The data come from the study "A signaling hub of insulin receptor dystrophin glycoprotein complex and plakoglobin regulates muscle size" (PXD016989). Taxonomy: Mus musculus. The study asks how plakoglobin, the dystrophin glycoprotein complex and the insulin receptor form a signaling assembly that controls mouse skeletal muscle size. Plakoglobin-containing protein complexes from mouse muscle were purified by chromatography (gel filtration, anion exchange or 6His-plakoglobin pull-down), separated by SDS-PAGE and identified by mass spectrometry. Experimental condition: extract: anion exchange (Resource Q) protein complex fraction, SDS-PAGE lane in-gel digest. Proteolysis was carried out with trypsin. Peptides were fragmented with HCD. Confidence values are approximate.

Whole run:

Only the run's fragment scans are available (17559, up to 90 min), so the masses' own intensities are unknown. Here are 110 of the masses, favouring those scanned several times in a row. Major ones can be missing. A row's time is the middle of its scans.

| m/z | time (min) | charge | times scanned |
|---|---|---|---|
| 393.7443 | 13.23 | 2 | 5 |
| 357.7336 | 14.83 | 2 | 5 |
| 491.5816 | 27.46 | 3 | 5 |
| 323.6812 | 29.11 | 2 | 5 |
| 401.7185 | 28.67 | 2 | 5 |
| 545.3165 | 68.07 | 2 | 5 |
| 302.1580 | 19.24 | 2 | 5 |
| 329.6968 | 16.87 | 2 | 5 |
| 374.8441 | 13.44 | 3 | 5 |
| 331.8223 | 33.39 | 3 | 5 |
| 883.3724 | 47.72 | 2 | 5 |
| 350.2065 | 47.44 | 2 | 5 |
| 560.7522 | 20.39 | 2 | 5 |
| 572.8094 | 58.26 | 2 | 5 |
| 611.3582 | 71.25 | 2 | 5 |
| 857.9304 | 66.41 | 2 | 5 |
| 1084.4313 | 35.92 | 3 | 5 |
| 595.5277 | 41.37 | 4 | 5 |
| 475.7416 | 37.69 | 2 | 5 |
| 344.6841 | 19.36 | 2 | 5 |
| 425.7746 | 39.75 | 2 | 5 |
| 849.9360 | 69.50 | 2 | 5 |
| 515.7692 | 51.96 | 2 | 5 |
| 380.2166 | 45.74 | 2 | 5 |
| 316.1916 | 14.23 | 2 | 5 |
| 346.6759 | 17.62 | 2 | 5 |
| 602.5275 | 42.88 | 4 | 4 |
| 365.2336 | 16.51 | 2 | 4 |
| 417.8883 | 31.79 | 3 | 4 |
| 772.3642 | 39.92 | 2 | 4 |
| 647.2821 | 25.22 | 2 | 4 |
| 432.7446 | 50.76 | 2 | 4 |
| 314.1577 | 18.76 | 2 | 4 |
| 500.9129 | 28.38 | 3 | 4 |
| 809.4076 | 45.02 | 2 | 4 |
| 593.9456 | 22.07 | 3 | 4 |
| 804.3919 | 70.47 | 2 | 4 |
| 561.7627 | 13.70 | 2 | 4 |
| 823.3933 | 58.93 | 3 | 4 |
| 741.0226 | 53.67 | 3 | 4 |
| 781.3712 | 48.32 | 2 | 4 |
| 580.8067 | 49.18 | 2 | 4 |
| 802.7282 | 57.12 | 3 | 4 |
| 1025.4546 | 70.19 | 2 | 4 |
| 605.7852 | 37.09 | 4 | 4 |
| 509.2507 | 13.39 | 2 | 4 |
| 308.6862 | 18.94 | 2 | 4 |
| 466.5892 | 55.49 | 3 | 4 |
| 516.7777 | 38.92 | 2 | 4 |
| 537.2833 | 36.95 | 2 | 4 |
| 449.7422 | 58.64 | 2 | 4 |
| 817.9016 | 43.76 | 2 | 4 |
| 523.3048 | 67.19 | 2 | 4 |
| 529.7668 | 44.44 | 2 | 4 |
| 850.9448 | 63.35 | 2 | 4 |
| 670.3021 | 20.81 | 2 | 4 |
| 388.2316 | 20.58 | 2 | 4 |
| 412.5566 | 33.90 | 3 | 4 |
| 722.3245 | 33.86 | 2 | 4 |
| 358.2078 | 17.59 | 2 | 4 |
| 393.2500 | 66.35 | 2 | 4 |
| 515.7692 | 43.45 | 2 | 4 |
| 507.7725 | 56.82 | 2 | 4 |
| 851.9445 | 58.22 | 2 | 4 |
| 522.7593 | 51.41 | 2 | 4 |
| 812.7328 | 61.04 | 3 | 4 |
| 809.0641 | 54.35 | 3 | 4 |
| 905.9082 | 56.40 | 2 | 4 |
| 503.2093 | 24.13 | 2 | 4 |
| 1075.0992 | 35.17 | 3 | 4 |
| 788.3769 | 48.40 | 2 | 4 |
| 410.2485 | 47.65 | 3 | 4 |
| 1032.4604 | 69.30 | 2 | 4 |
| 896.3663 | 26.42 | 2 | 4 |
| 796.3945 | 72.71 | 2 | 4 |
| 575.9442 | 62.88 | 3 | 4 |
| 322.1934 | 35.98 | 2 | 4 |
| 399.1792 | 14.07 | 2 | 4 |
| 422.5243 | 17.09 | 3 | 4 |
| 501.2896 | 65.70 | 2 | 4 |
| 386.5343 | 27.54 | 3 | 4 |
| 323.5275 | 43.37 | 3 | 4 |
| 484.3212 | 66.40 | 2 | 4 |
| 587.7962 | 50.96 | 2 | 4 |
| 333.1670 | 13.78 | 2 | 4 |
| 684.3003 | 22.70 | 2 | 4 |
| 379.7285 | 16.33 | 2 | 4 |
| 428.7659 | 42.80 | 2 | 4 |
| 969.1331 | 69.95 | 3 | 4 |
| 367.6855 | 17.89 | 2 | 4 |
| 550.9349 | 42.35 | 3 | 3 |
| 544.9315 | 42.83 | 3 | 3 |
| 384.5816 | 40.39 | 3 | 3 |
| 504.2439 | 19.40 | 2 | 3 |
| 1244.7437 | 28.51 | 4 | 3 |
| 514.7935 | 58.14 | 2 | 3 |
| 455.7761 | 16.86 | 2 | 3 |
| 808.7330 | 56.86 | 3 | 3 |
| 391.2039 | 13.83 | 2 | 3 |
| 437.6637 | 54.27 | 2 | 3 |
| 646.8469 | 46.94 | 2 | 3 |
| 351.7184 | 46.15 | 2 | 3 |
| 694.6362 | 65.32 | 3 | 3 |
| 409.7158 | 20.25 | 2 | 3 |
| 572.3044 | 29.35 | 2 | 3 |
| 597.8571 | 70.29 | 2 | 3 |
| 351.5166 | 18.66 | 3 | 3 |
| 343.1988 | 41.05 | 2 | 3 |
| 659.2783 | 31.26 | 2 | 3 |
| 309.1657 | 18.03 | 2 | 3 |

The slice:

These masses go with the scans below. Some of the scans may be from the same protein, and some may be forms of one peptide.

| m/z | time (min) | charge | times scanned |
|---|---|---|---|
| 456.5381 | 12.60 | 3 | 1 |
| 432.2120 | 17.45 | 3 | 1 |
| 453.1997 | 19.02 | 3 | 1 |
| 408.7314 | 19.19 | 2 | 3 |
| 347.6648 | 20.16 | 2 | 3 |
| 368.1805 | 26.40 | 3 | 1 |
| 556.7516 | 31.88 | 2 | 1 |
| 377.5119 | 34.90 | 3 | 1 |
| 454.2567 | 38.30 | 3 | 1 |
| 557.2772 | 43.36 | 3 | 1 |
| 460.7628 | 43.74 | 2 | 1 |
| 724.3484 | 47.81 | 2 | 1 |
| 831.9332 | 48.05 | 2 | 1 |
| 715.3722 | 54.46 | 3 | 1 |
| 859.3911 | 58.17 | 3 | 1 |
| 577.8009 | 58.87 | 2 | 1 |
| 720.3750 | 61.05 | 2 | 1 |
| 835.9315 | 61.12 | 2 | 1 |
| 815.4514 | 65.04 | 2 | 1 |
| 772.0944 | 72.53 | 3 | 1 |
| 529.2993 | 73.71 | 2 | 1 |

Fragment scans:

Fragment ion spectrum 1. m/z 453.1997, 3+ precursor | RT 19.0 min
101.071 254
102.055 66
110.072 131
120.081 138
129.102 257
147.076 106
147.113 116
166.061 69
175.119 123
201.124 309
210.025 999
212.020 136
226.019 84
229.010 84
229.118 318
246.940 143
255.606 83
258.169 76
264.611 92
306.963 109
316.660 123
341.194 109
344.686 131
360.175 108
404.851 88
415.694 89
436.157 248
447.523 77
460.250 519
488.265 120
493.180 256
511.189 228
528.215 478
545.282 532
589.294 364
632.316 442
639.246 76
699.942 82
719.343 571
Hits:
1. [+27.9949]-HGSGSGQSSGFGHK (0.75)
2. HGS[+27.9949]GSGQSSGFGHK (0.05)
3. HGSGS[+27.9949]GQSSGFGHK (0.05)
These differ only in where the modification sits.
Protein: Hornerin (HRNR, Q86YZ3, Homo sapiens), a common contaminant
Identified fragments (first sequence):
101.071  immonium Q
110.072  immonium H
120.081  immonium F
129.102  y1-H2O
147.113  y1
166.061  b1
316.660  y6²⁺
341.194  y3
360.175  y7²⁺
415.694  y8-NH3²⁺
436.157  b5-H2O
447.523  parent-NH3³⁺
488.265  y4
493.180  b6-H2O
511.189  b6
545.282  y5
632.316  y6
639.246  b7
719.343  y7

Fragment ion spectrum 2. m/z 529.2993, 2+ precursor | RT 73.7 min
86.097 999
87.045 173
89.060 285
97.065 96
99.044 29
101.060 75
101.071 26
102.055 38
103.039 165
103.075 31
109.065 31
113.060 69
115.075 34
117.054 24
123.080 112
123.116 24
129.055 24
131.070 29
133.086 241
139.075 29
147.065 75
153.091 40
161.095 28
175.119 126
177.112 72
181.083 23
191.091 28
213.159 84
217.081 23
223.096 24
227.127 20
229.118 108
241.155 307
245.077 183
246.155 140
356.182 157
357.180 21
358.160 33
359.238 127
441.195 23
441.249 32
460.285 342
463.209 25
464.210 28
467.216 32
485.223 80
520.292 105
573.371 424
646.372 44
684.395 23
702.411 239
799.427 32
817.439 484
Hits: no peptide assigned

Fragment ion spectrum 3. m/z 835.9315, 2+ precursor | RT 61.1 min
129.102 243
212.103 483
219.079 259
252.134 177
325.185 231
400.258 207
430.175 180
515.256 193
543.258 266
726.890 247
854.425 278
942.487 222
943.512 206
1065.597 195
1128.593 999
Hits:
1. M[+15.9949]APNIPLEM[+15.9949]ELPGVK (0.90)
Protein: PDZ and LIM domain protein 3 (Pdlim3, A0A1B0GSX6)
Identified fragments:
129.102  y1-H2O
212.103  int. PN
219.079  b2
252.134  b3-CH4SO
325.185  int. PNI
400.258  y4
430.175  b4
543.258  b5
726.890  y13²⁺
1128.593  y10

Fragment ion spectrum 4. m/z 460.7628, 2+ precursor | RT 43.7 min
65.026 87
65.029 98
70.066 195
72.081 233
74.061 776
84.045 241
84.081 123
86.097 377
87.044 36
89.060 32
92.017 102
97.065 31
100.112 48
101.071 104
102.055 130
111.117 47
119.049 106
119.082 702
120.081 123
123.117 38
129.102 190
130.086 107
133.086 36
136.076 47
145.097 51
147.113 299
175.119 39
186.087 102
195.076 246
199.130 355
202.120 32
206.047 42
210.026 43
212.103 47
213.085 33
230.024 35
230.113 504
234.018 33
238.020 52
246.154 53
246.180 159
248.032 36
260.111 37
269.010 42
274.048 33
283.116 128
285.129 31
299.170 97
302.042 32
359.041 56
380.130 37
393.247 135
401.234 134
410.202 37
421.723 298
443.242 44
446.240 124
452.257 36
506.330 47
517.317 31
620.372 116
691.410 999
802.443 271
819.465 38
Hits:
1. TQANLFVK (0.99)
Protein: Titin (Ttn, A2ASS6)
Identified fragments:
72.081  immonium V
74.061  a1
84.045  immonium Q-NH3
84.081  immonium K-NH3
86.097  immonium L/I
101.071  immonium Q
120.081  immonium F
129.102  y1-H2O
130.086  y1-NH3
147.113  y1
186.087  int. AN
202.120  a2
212.103  b2-H2O
213.085  b2-NH3
230.113  b2
246.180  y2
299.170  int. ANL
393.247  y3
446.240  int. ANLF
506.330  y4
620.372  y5
691.410  y6
802.443  y7-NH3
819.465  y7

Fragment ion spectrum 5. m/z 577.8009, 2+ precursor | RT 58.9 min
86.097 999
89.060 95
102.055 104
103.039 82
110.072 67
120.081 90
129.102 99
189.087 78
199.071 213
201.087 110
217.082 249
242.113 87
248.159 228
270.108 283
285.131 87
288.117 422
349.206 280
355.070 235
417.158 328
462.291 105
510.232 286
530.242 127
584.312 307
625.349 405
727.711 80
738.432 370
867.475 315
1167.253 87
Hits:
1. [+27.9949]-STAELYLTTK (0.85)
Protein: Titin (Ttn, A2ASS6)
Identified fragments:
86.097  immonium L/I
102.055  immonium E
129.102  y1-H2O
189.087  a2
199.071  b2-H2O
201.087  int. AE
217.082  b2
248.159  y2
270.108  b3-H2O
288.117  b3
349.206  y3
417.158  b4
462.291  y4
530.242  b5
625.349  y5
738.432  y6
867.475  y7

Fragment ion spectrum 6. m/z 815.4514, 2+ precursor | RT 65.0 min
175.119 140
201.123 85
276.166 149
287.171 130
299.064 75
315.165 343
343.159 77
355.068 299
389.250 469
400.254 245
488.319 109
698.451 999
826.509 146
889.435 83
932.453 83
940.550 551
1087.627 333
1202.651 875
Hits:
1. LSGGIDFNQPLVITR (0.99)
Protein: PDZ and LIM domain protein 3 (Pdlim3, A0A1B0GSX6)
Identified fragments:
175.119  y1
201.123  b2
276.166  y2
287.171  a4
315.165  b4
343.159  int. GGID
389.250  y3
488.319  y4
698.451  y6
826.509  y7
932.453  b9
940.550  y8
1087.627  y9
1202.651  y10

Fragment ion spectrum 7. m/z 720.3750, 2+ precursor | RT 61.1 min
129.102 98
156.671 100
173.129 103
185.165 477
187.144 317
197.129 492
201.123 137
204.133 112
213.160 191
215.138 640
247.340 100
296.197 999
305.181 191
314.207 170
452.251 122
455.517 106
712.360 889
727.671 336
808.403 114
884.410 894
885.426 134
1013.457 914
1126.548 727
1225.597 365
Hits:
1. LTVLEGDPYFTGK (0.99)
Protein: Titin (Ttn, A2ASS6)
Identified fragments:
129.102  y1-H2O
173.129  int. TV-CO
185.165  int. VL-CO
187.144  a2
197.129  b2-H2O
201.123  int. TV
204.133  y2
213.160  int. VL
215.138  b2
296.197  b3-H2O
305.181  y3
314.207  b3
452.251  y4
712.360  y6
884.410  y8
1013.457  y9
1126.548  y10
1225.597  y11

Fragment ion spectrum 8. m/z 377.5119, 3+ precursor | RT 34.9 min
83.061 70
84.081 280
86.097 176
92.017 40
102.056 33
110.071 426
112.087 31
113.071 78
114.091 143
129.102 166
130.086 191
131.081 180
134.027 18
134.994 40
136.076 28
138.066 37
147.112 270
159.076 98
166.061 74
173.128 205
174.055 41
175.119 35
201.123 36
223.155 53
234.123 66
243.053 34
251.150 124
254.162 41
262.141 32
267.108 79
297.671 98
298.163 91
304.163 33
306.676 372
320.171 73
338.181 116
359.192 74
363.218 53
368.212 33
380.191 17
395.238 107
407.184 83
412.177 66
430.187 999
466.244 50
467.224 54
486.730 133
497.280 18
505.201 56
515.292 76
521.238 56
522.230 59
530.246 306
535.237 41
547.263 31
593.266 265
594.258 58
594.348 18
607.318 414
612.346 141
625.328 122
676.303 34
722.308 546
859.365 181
Hits:
1. SALHT[+27.9949]ASEMR (0.90)
Protein: Uncharacterized protein (Silc1, Q8C8T9)
Identified fragments:
86.097  immonium L/I
102.056  immonium E
110.071  immonium H
112.087  immonium R-NH3
131.081  a2
159.076  b2
175.119  y1
380.191  int. LHT[+27.9949]
430.187  y7²⁺
486.730  y8²⁺
505.201  y4-NH3
522.230  y4
593.266  y5
722.308  y6
859.365  y7

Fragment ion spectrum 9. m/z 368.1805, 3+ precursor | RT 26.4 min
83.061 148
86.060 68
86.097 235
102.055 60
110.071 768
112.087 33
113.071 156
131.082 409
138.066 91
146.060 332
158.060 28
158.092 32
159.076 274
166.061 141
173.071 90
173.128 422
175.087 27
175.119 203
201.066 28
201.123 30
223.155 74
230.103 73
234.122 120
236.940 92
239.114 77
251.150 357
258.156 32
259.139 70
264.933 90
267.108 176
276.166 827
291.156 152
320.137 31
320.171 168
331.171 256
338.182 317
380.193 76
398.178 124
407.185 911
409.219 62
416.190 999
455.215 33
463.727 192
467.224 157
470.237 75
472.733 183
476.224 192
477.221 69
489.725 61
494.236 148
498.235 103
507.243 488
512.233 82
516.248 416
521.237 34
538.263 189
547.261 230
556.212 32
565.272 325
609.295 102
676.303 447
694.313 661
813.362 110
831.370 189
Hits:
1. SALHTASEMR (0.40)
Protein: Uncharacterized protein (Silc1, Q8C8T9), if the peptide is right
Identified fragments:
86.097  immonium L/I
102.055  immonium E
110.071  immonium H
112.087  immonium R-NH3
131.082  a2
158.092  y1-NH3
159.076  b2
175.119  y1
223.155  int. LH-CO
239.114  int. HT
251.150  int. LH
291.156  b6²⁺
407.185  y7-H2O²⁺
409.219  b4
416.190  y7²⁺
463.727  y8-H2O²⁺
472.733  y8²⁺
676.303  y6-H2O
694.313  y6
813.362  y7-H2O
831.370  y7

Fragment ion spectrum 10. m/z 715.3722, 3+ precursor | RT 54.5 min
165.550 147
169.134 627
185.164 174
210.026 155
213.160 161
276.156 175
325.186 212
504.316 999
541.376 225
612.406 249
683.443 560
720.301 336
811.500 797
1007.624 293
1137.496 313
Hits:
1. VAAENM[+15.9949]YGVGEPVQAAPIIAK (0.90)
Protein: Titin (Ttn, A2ASS6)
Identified fragments:
325.186  int. PVQ
504.316  y10²⁺
541.376  y5
612.406  y6
683.443  y7
811.500  y8
1007.624  y10
1137.496  b11

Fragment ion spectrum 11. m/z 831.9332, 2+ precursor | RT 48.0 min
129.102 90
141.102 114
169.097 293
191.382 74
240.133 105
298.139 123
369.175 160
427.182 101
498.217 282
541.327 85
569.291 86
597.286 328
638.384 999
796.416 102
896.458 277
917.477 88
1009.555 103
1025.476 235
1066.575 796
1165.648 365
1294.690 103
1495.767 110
Hits:
1. APAEEVGIEEPPPTKV (0.99)
Protein: Titin (Ttn, A2ASS6)
Identified fragments:
141.102  a2
169.097  b2
240.133  b3
298.139  int. PAE
369.175  b4
427.182  int. PAEE
498.217  b5
541.327  y5
569.291  a6
597.286  b6
638.384  y6
796.416  y15²⁺
1009.555  y9
1025.476  b10
1066.575  y10
1165.648  y11
1294.690  y12

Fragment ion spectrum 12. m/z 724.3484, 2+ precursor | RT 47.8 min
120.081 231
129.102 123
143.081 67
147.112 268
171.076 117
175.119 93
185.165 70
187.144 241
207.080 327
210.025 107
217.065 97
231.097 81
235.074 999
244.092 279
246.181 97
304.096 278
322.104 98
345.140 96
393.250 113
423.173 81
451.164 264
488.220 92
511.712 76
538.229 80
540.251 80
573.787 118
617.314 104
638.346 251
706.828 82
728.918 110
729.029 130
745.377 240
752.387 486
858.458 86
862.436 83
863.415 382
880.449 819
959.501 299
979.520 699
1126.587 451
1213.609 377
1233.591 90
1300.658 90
Hits:
1. M[+15.9949]SSFVQNGSTFVK (0.99)
Protein: Glycogen debranching enzyme (Agl, F8VPN4)
Identified fragments:
120.081  immonium F
129.102  y1-H2O
147.112  y1
171.076  b2-CH4SO
207.080  a2
217.065  b2-H2O
235.074  b2
246.181  y2
304.096  b3-H2O
322.104  b3
393.250  y3
451.164  b4-H2O
638.346  y6
752.387  y7
862.436  y8-H2O
863.415  y8-NH3
880.449  y8
979.520  y9
1126.587  y10
1213.609  y11
1300.658  y12

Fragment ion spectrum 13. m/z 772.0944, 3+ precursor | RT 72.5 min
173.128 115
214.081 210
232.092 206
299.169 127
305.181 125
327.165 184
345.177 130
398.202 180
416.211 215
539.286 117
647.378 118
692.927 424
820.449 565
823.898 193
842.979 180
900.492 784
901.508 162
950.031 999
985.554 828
Hits:
1. SGSLAVDNADPILKIPFASIASK (0.90)
Protein: Glycogen debranching enzyme (Agl, F8VPN4)
Identified fragments:
214.081  b3-H2O
232.092  b3
305.181  y3
327.165  b4-H2O
345.177  b4
398.202  b5-H2O
416.211  b5
692.927  y13²⁺
820.449  y8
842.979  y16²⁺
900.492  y17²⁺
950.031  y18²⁺
985.554  y19²⁺

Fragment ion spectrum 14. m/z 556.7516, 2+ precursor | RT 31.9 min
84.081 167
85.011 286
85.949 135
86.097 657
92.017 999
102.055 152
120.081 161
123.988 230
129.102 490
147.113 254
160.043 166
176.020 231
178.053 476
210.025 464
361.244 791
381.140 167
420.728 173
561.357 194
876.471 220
Hits: no reliable match

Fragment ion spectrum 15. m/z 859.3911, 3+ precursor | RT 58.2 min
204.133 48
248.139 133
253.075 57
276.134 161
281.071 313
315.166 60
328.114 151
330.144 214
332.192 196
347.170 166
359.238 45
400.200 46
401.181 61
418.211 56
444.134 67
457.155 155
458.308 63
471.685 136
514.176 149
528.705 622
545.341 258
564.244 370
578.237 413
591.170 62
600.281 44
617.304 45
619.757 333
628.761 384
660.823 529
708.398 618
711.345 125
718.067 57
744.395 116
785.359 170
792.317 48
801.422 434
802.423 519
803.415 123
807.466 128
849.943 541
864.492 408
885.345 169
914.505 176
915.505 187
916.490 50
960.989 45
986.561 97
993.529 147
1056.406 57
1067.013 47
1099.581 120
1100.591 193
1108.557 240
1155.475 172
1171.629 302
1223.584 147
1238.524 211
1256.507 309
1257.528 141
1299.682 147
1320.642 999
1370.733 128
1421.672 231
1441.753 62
Hits:
1. C[+39.9949]HYM[+15.9949]TIHNVTPDDEGVYSVIAR (0.75)
Protein: Titin (Ttn, A2ASS6), if the peptide is right
Identified fragments:
253.075  a2
281.071  b2
315.166  int. NVT
328.114  int. PDD
359.238  y3
444.134  b3
457.155  int. PDDE
458.308  y4
471.685  b7²⁺
514.176  int. PDDEG
528.705  b8²⁺
545.341  y5
578.237  b9²⁺
591.170  b4
619.757  b10-H2O²⁺
628.761  b10²⁺
660.823  y12²⁺
708.398  y6
711.345  y13²⁺
792.317  b13²⁺
807.466  y7
864.492  y8
885.345  b15²⁺
993.529  y9
1056.406  b8
1067.013  y19²⁺
1108.557  y10
1155.475  b9
1223.584  y11
1238.524  b10-H2O
1256.507  b10
1320.642  y12
1421.672  y13

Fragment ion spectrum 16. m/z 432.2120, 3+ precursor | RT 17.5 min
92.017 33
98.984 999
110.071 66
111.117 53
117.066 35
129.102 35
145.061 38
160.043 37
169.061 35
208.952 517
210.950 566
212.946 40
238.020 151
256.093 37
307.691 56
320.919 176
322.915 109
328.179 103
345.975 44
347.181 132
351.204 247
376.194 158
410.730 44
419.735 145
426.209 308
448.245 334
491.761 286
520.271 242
Hits:
1. [-17.0265]-QGSGSGHSPSRVR (0.99)
Protein: Hornerin (HRNR, Q86YZ3, Homo sapiens), a common contaminant
Identified fragments:
110.071  immonium H
169.061  b2
256.093  b3
307.691  y5²⁺
347.181  y10³⁺
351.204  y6²⁺
376.194  y11³⁺
410.730  y7-H2O²⁺
419.735  y7²⁺
426.209  parent-H2O³⁺
448.245  y8²⁺
491.761  y9²⁺
520.271  y10²⁺

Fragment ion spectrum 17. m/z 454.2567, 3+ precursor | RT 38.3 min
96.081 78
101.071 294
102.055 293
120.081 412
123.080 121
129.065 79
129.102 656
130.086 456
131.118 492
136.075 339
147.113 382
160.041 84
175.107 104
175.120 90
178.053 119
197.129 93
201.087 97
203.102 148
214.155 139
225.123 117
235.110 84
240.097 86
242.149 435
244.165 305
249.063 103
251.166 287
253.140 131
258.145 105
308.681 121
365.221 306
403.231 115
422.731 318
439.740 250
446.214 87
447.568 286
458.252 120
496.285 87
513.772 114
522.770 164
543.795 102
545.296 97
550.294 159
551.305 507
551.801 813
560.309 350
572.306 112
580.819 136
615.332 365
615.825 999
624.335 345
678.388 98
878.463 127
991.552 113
Hits:
1. LQQLAEKFQQK (0.75)
Identified fragments:
101.071  immonium Q
102.055  immonium E
120.081  immonium F
129.102  y1-H2O
130.086  y1-NH3
147.113  y1
201.087  int. AE
214.155  a2
225.123  b2-NH3
242.149  b2
258.145  y2-NH3
403.231  y3
439.740  y7²⁺
496.285  y8²⁺
543.795  b9²⁺
550.294  y4
551.305  y9-H2O²⁺
551.801  y9-NH3²⁺
560.309  y9²⁺
615.332  y10-H2O²⁺
615.825  y10-NH3²⁺
624.335  y10²⁺
678.388  y5
878.463  y7
991.552  y8

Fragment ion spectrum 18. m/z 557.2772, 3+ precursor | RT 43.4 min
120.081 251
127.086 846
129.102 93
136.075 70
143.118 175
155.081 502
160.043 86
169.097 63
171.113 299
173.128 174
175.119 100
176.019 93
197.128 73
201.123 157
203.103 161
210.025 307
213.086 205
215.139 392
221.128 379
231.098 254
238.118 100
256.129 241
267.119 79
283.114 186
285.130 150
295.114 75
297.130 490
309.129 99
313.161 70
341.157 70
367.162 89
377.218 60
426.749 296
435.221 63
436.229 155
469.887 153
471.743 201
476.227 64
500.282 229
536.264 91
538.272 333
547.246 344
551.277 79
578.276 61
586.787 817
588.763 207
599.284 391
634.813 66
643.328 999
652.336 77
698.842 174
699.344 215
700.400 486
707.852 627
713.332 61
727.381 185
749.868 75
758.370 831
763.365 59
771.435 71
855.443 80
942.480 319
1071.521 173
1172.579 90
Hits:
1. GPTELTESQKYNFR (0.99)
Protein: Titin (Ttn, A2ASS6)
Identified fragments:
120.081  immonium F
127.086  a2
136.075  immonium Y
155.081  b2
175.119  y1
197.128  int. LT-H2O
203.103  int. TE-CO
213.086  int. TE-H2O
215.139  int. LT
231.098  int. TE
238.118  b3-H2O
256.129  b3
367.162  b4-H2O
436.229  y3
471.743  y7²⁺
536.264  b10²⁺
538.272  y13³⁺
551.277  parent-H2O³⁺
578.276  y9-NH3²⁺
586.787  y9²⁺
599.284  y4
634.813  y10-NH3²⁺
643.328  y10²⁺
698.842  y11-H2O²⁺
699.344  y11-NH3²⁺
707.852  y11²⁺
727.381  y5
749.868  y12-NH3²⁺
758.370  y12²⁺
855.443  y6
942.480  y7
1071.521  b10
1172.579  y9

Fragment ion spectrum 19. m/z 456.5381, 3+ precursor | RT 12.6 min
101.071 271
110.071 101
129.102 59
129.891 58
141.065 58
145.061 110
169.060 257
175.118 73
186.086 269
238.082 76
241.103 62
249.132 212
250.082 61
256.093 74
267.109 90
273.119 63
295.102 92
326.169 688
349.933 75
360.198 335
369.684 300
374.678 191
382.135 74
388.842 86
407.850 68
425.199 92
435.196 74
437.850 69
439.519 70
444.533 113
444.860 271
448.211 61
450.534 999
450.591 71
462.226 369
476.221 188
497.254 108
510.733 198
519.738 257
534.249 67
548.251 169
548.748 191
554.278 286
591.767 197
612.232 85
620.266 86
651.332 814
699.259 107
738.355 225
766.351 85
Hits:
1. QGSGS[+27.9949]GQSPGHGQR (0.80)
Protein: Hornerin (HRNR, Q86YZ3, Homo sapiens), a common contaminant, if the peptide is right
Identified fragments:
101.071  a1
110.071  immonium H
145.061  int. GS
169.060  b2-NH3
175.118  y1
186.086  b2
249.132  y4²⁺
256.093  b3-NH3
273.119  b3
326.169  y6²⁺
360.198  y3
369.684  y7²⁺
425.199  y8-NH3²⁺
450.534  parent-H2O³⁺
462.226  y9²⁺
497.254  y4
510.733  y10-H2O²⁺
519.738  y10²⁺
548.251  y11²⁺
548.748  y11²⁺ isotope
554.278  y5
591.767  y12²⁺
612.232  b7-H2O
620.266  y13²⁺
651.332  y6
699.259  b8-H2O
738.355  y7

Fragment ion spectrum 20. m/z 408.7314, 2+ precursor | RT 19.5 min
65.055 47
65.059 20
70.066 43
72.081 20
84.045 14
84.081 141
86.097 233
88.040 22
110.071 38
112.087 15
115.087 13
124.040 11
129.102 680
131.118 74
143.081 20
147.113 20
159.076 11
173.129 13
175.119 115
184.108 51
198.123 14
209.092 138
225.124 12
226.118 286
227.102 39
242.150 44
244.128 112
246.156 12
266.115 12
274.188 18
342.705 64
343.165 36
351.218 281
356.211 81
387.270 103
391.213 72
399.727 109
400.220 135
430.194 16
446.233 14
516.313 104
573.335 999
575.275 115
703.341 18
Hits:
1. DKGEIVR (0.80)
2. DKGEVIR (0.10)
More than one sequence is compatible with the scan.
Identified fragments (first sequence):
72.081  immonium V
84.045  immonium E-H2O
84.081  immonium K-NH3
86.097  immonium L/I
88.040  a1
112.087  immonium R-NH3
175.119  y1
226.118  b2-H2O
227.102  b2-NH3
244.128  b2
274.188  y2
342.705  y6-NH3²⁺
351.218  y6²⁺
387.270  y3
399.727  parent-H2O²⁺
400.220  parent-NH3²⁺
430.194  b4
516.313  y4
573.335  y5

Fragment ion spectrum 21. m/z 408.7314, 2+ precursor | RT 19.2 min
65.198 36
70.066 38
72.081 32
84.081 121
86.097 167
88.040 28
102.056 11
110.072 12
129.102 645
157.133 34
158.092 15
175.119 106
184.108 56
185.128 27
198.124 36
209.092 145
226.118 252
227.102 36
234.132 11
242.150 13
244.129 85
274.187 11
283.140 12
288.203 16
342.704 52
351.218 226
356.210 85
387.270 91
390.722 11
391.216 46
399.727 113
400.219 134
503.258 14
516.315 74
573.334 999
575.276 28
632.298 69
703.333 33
Hits:
1. DKGEVIR (0.50)
2. DKGEIVR (0.40)
More than one sequence is compatible with the scan.
Identified fragments (first sequence):
72.081  immonium V
84.081  immonium K-NH3
86.097  immonium L/I
88.040  a1
102.056  immonium E
158.092  y1-NH3
175.119  y1
226.118  b2-H2O
227.102  b2-NH3
244.129  b2
283.140  b3-H2O
288.203  y2
342.704  y6-NH3²⁺
351.218  y6²⁺
387.270  y3
399.727  parent-H2O²⁺
400.219  parent-NH3²⁺
516.315  y4
573.334  y5

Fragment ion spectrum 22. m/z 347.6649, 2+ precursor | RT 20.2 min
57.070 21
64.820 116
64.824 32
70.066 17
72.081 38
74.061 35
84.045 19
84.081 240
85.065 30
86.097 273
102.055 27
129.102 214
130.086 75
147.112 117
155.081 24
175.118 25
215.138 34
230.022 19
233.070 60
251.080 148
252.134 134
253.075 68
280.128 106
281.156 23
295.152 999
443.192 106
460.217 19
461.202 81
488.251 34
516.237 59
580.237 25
Hits: unassigned

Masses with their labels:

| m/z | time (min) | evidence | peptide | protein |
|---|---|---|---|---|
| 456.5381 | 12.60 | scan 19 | QGSGS[+27.9949]GQSPGHGQR (uncertain) | HRNR of Homo sapiens, a contaminant, if the peptide is right |
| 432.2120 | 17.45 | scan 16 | [-17.0265]-QGSGSGHSPSRVR | HRNR of Homo sapiens, a contaminant |
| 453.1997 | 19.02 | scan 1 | [+27.9949]-HGSGSGQSSGFGHK (site uncertain) | HRNR of Homo sapiens, a contaminant |
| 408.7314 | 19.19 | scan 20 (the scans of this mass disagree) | DKGEIVR (uncertain) | - |
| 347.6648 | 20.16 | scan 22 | unknown | - |
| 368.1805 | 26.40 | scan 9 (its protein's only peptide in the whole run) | SALHTASEMR (only a guess) | Silc1, if the peptide is right (rests on one peptide) |
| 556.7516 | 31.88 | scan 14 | unknown | - |
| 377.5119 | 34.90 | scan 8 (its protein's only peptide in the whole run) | SALHT[+27.9949]ASEMR | Silc1 (rests on one peptide) |
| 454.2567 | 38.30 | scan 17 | LQQLAEKFQQK (uncertain) | - |
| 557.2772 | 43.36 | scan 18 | GPTELTESQKYNFR | Ttn |
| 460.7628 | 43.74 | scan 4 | TQANLFVK | Ttn |
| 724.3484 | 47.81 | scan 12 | M[+15.9949]SSFVQNGSTFVK | Agl |
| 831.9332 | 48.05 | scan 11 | APAEEVGIEEPPPTKV | Ttn |
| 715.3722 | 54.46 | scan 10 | VAAENM[+15.9949]YGVGEPVQAAPIIAK | Ttn |
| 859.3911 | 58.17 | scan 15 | C[+39.9949]HYM[+15.9949]TIHNVTPDDEGVYSVIAR (uncertain) | Ttn, if the peptide is right |
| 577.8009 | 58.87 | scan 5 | [+27.9949]-STAELYLTTK | Ttn |
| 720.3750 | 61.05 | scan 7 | LTVLEGDPYFTGK | Ttn |
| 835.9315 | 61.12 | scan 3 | M[+15.9949]APNIPLEM[+15.9949]ELPGVK | Pdlim3 |
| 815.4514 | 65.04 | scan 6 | LSGGIDFNQPLVITR | Pdlim3 |
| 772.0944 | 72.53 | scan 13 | SGSLAVDNADPILKIPFASIASK | Agl |
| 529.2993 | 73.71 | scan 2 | unknown | - |

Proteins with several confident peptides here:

- Scans 1 and 16: 2 peptides of Hornerin (HRNR, Q86YZ3, Homo sapiens), a common contaminant. These scans cover residues 768-780 and 922-935 of its 2850 residues. Scan 19 may belong here too.
- Scans 3 and 6: 2 peptides of PDZ and LIM domain protein 3 (Pdlim3, A0A1B0GSX6). These scans cover residues 17-31 and 170-184 of its 364 residues.
- Scans 4, 5, 7, 10, 11 and 18: 6 peptides of Titin (Ttn, A2ASS6). These scans cover residues 9757-9770, 9805-9814, 10494-10509, 13800-13812, 14063-14070 and 15646-15666 of its 35213 residues. Scan 15 may belong here too.
- Scans 12 and 13: 2 peptides of Glycogen debranching enzyme (Agl, F8VPN4). These scans cover residues 876-898 and 1026-1038 of its 1532 residues.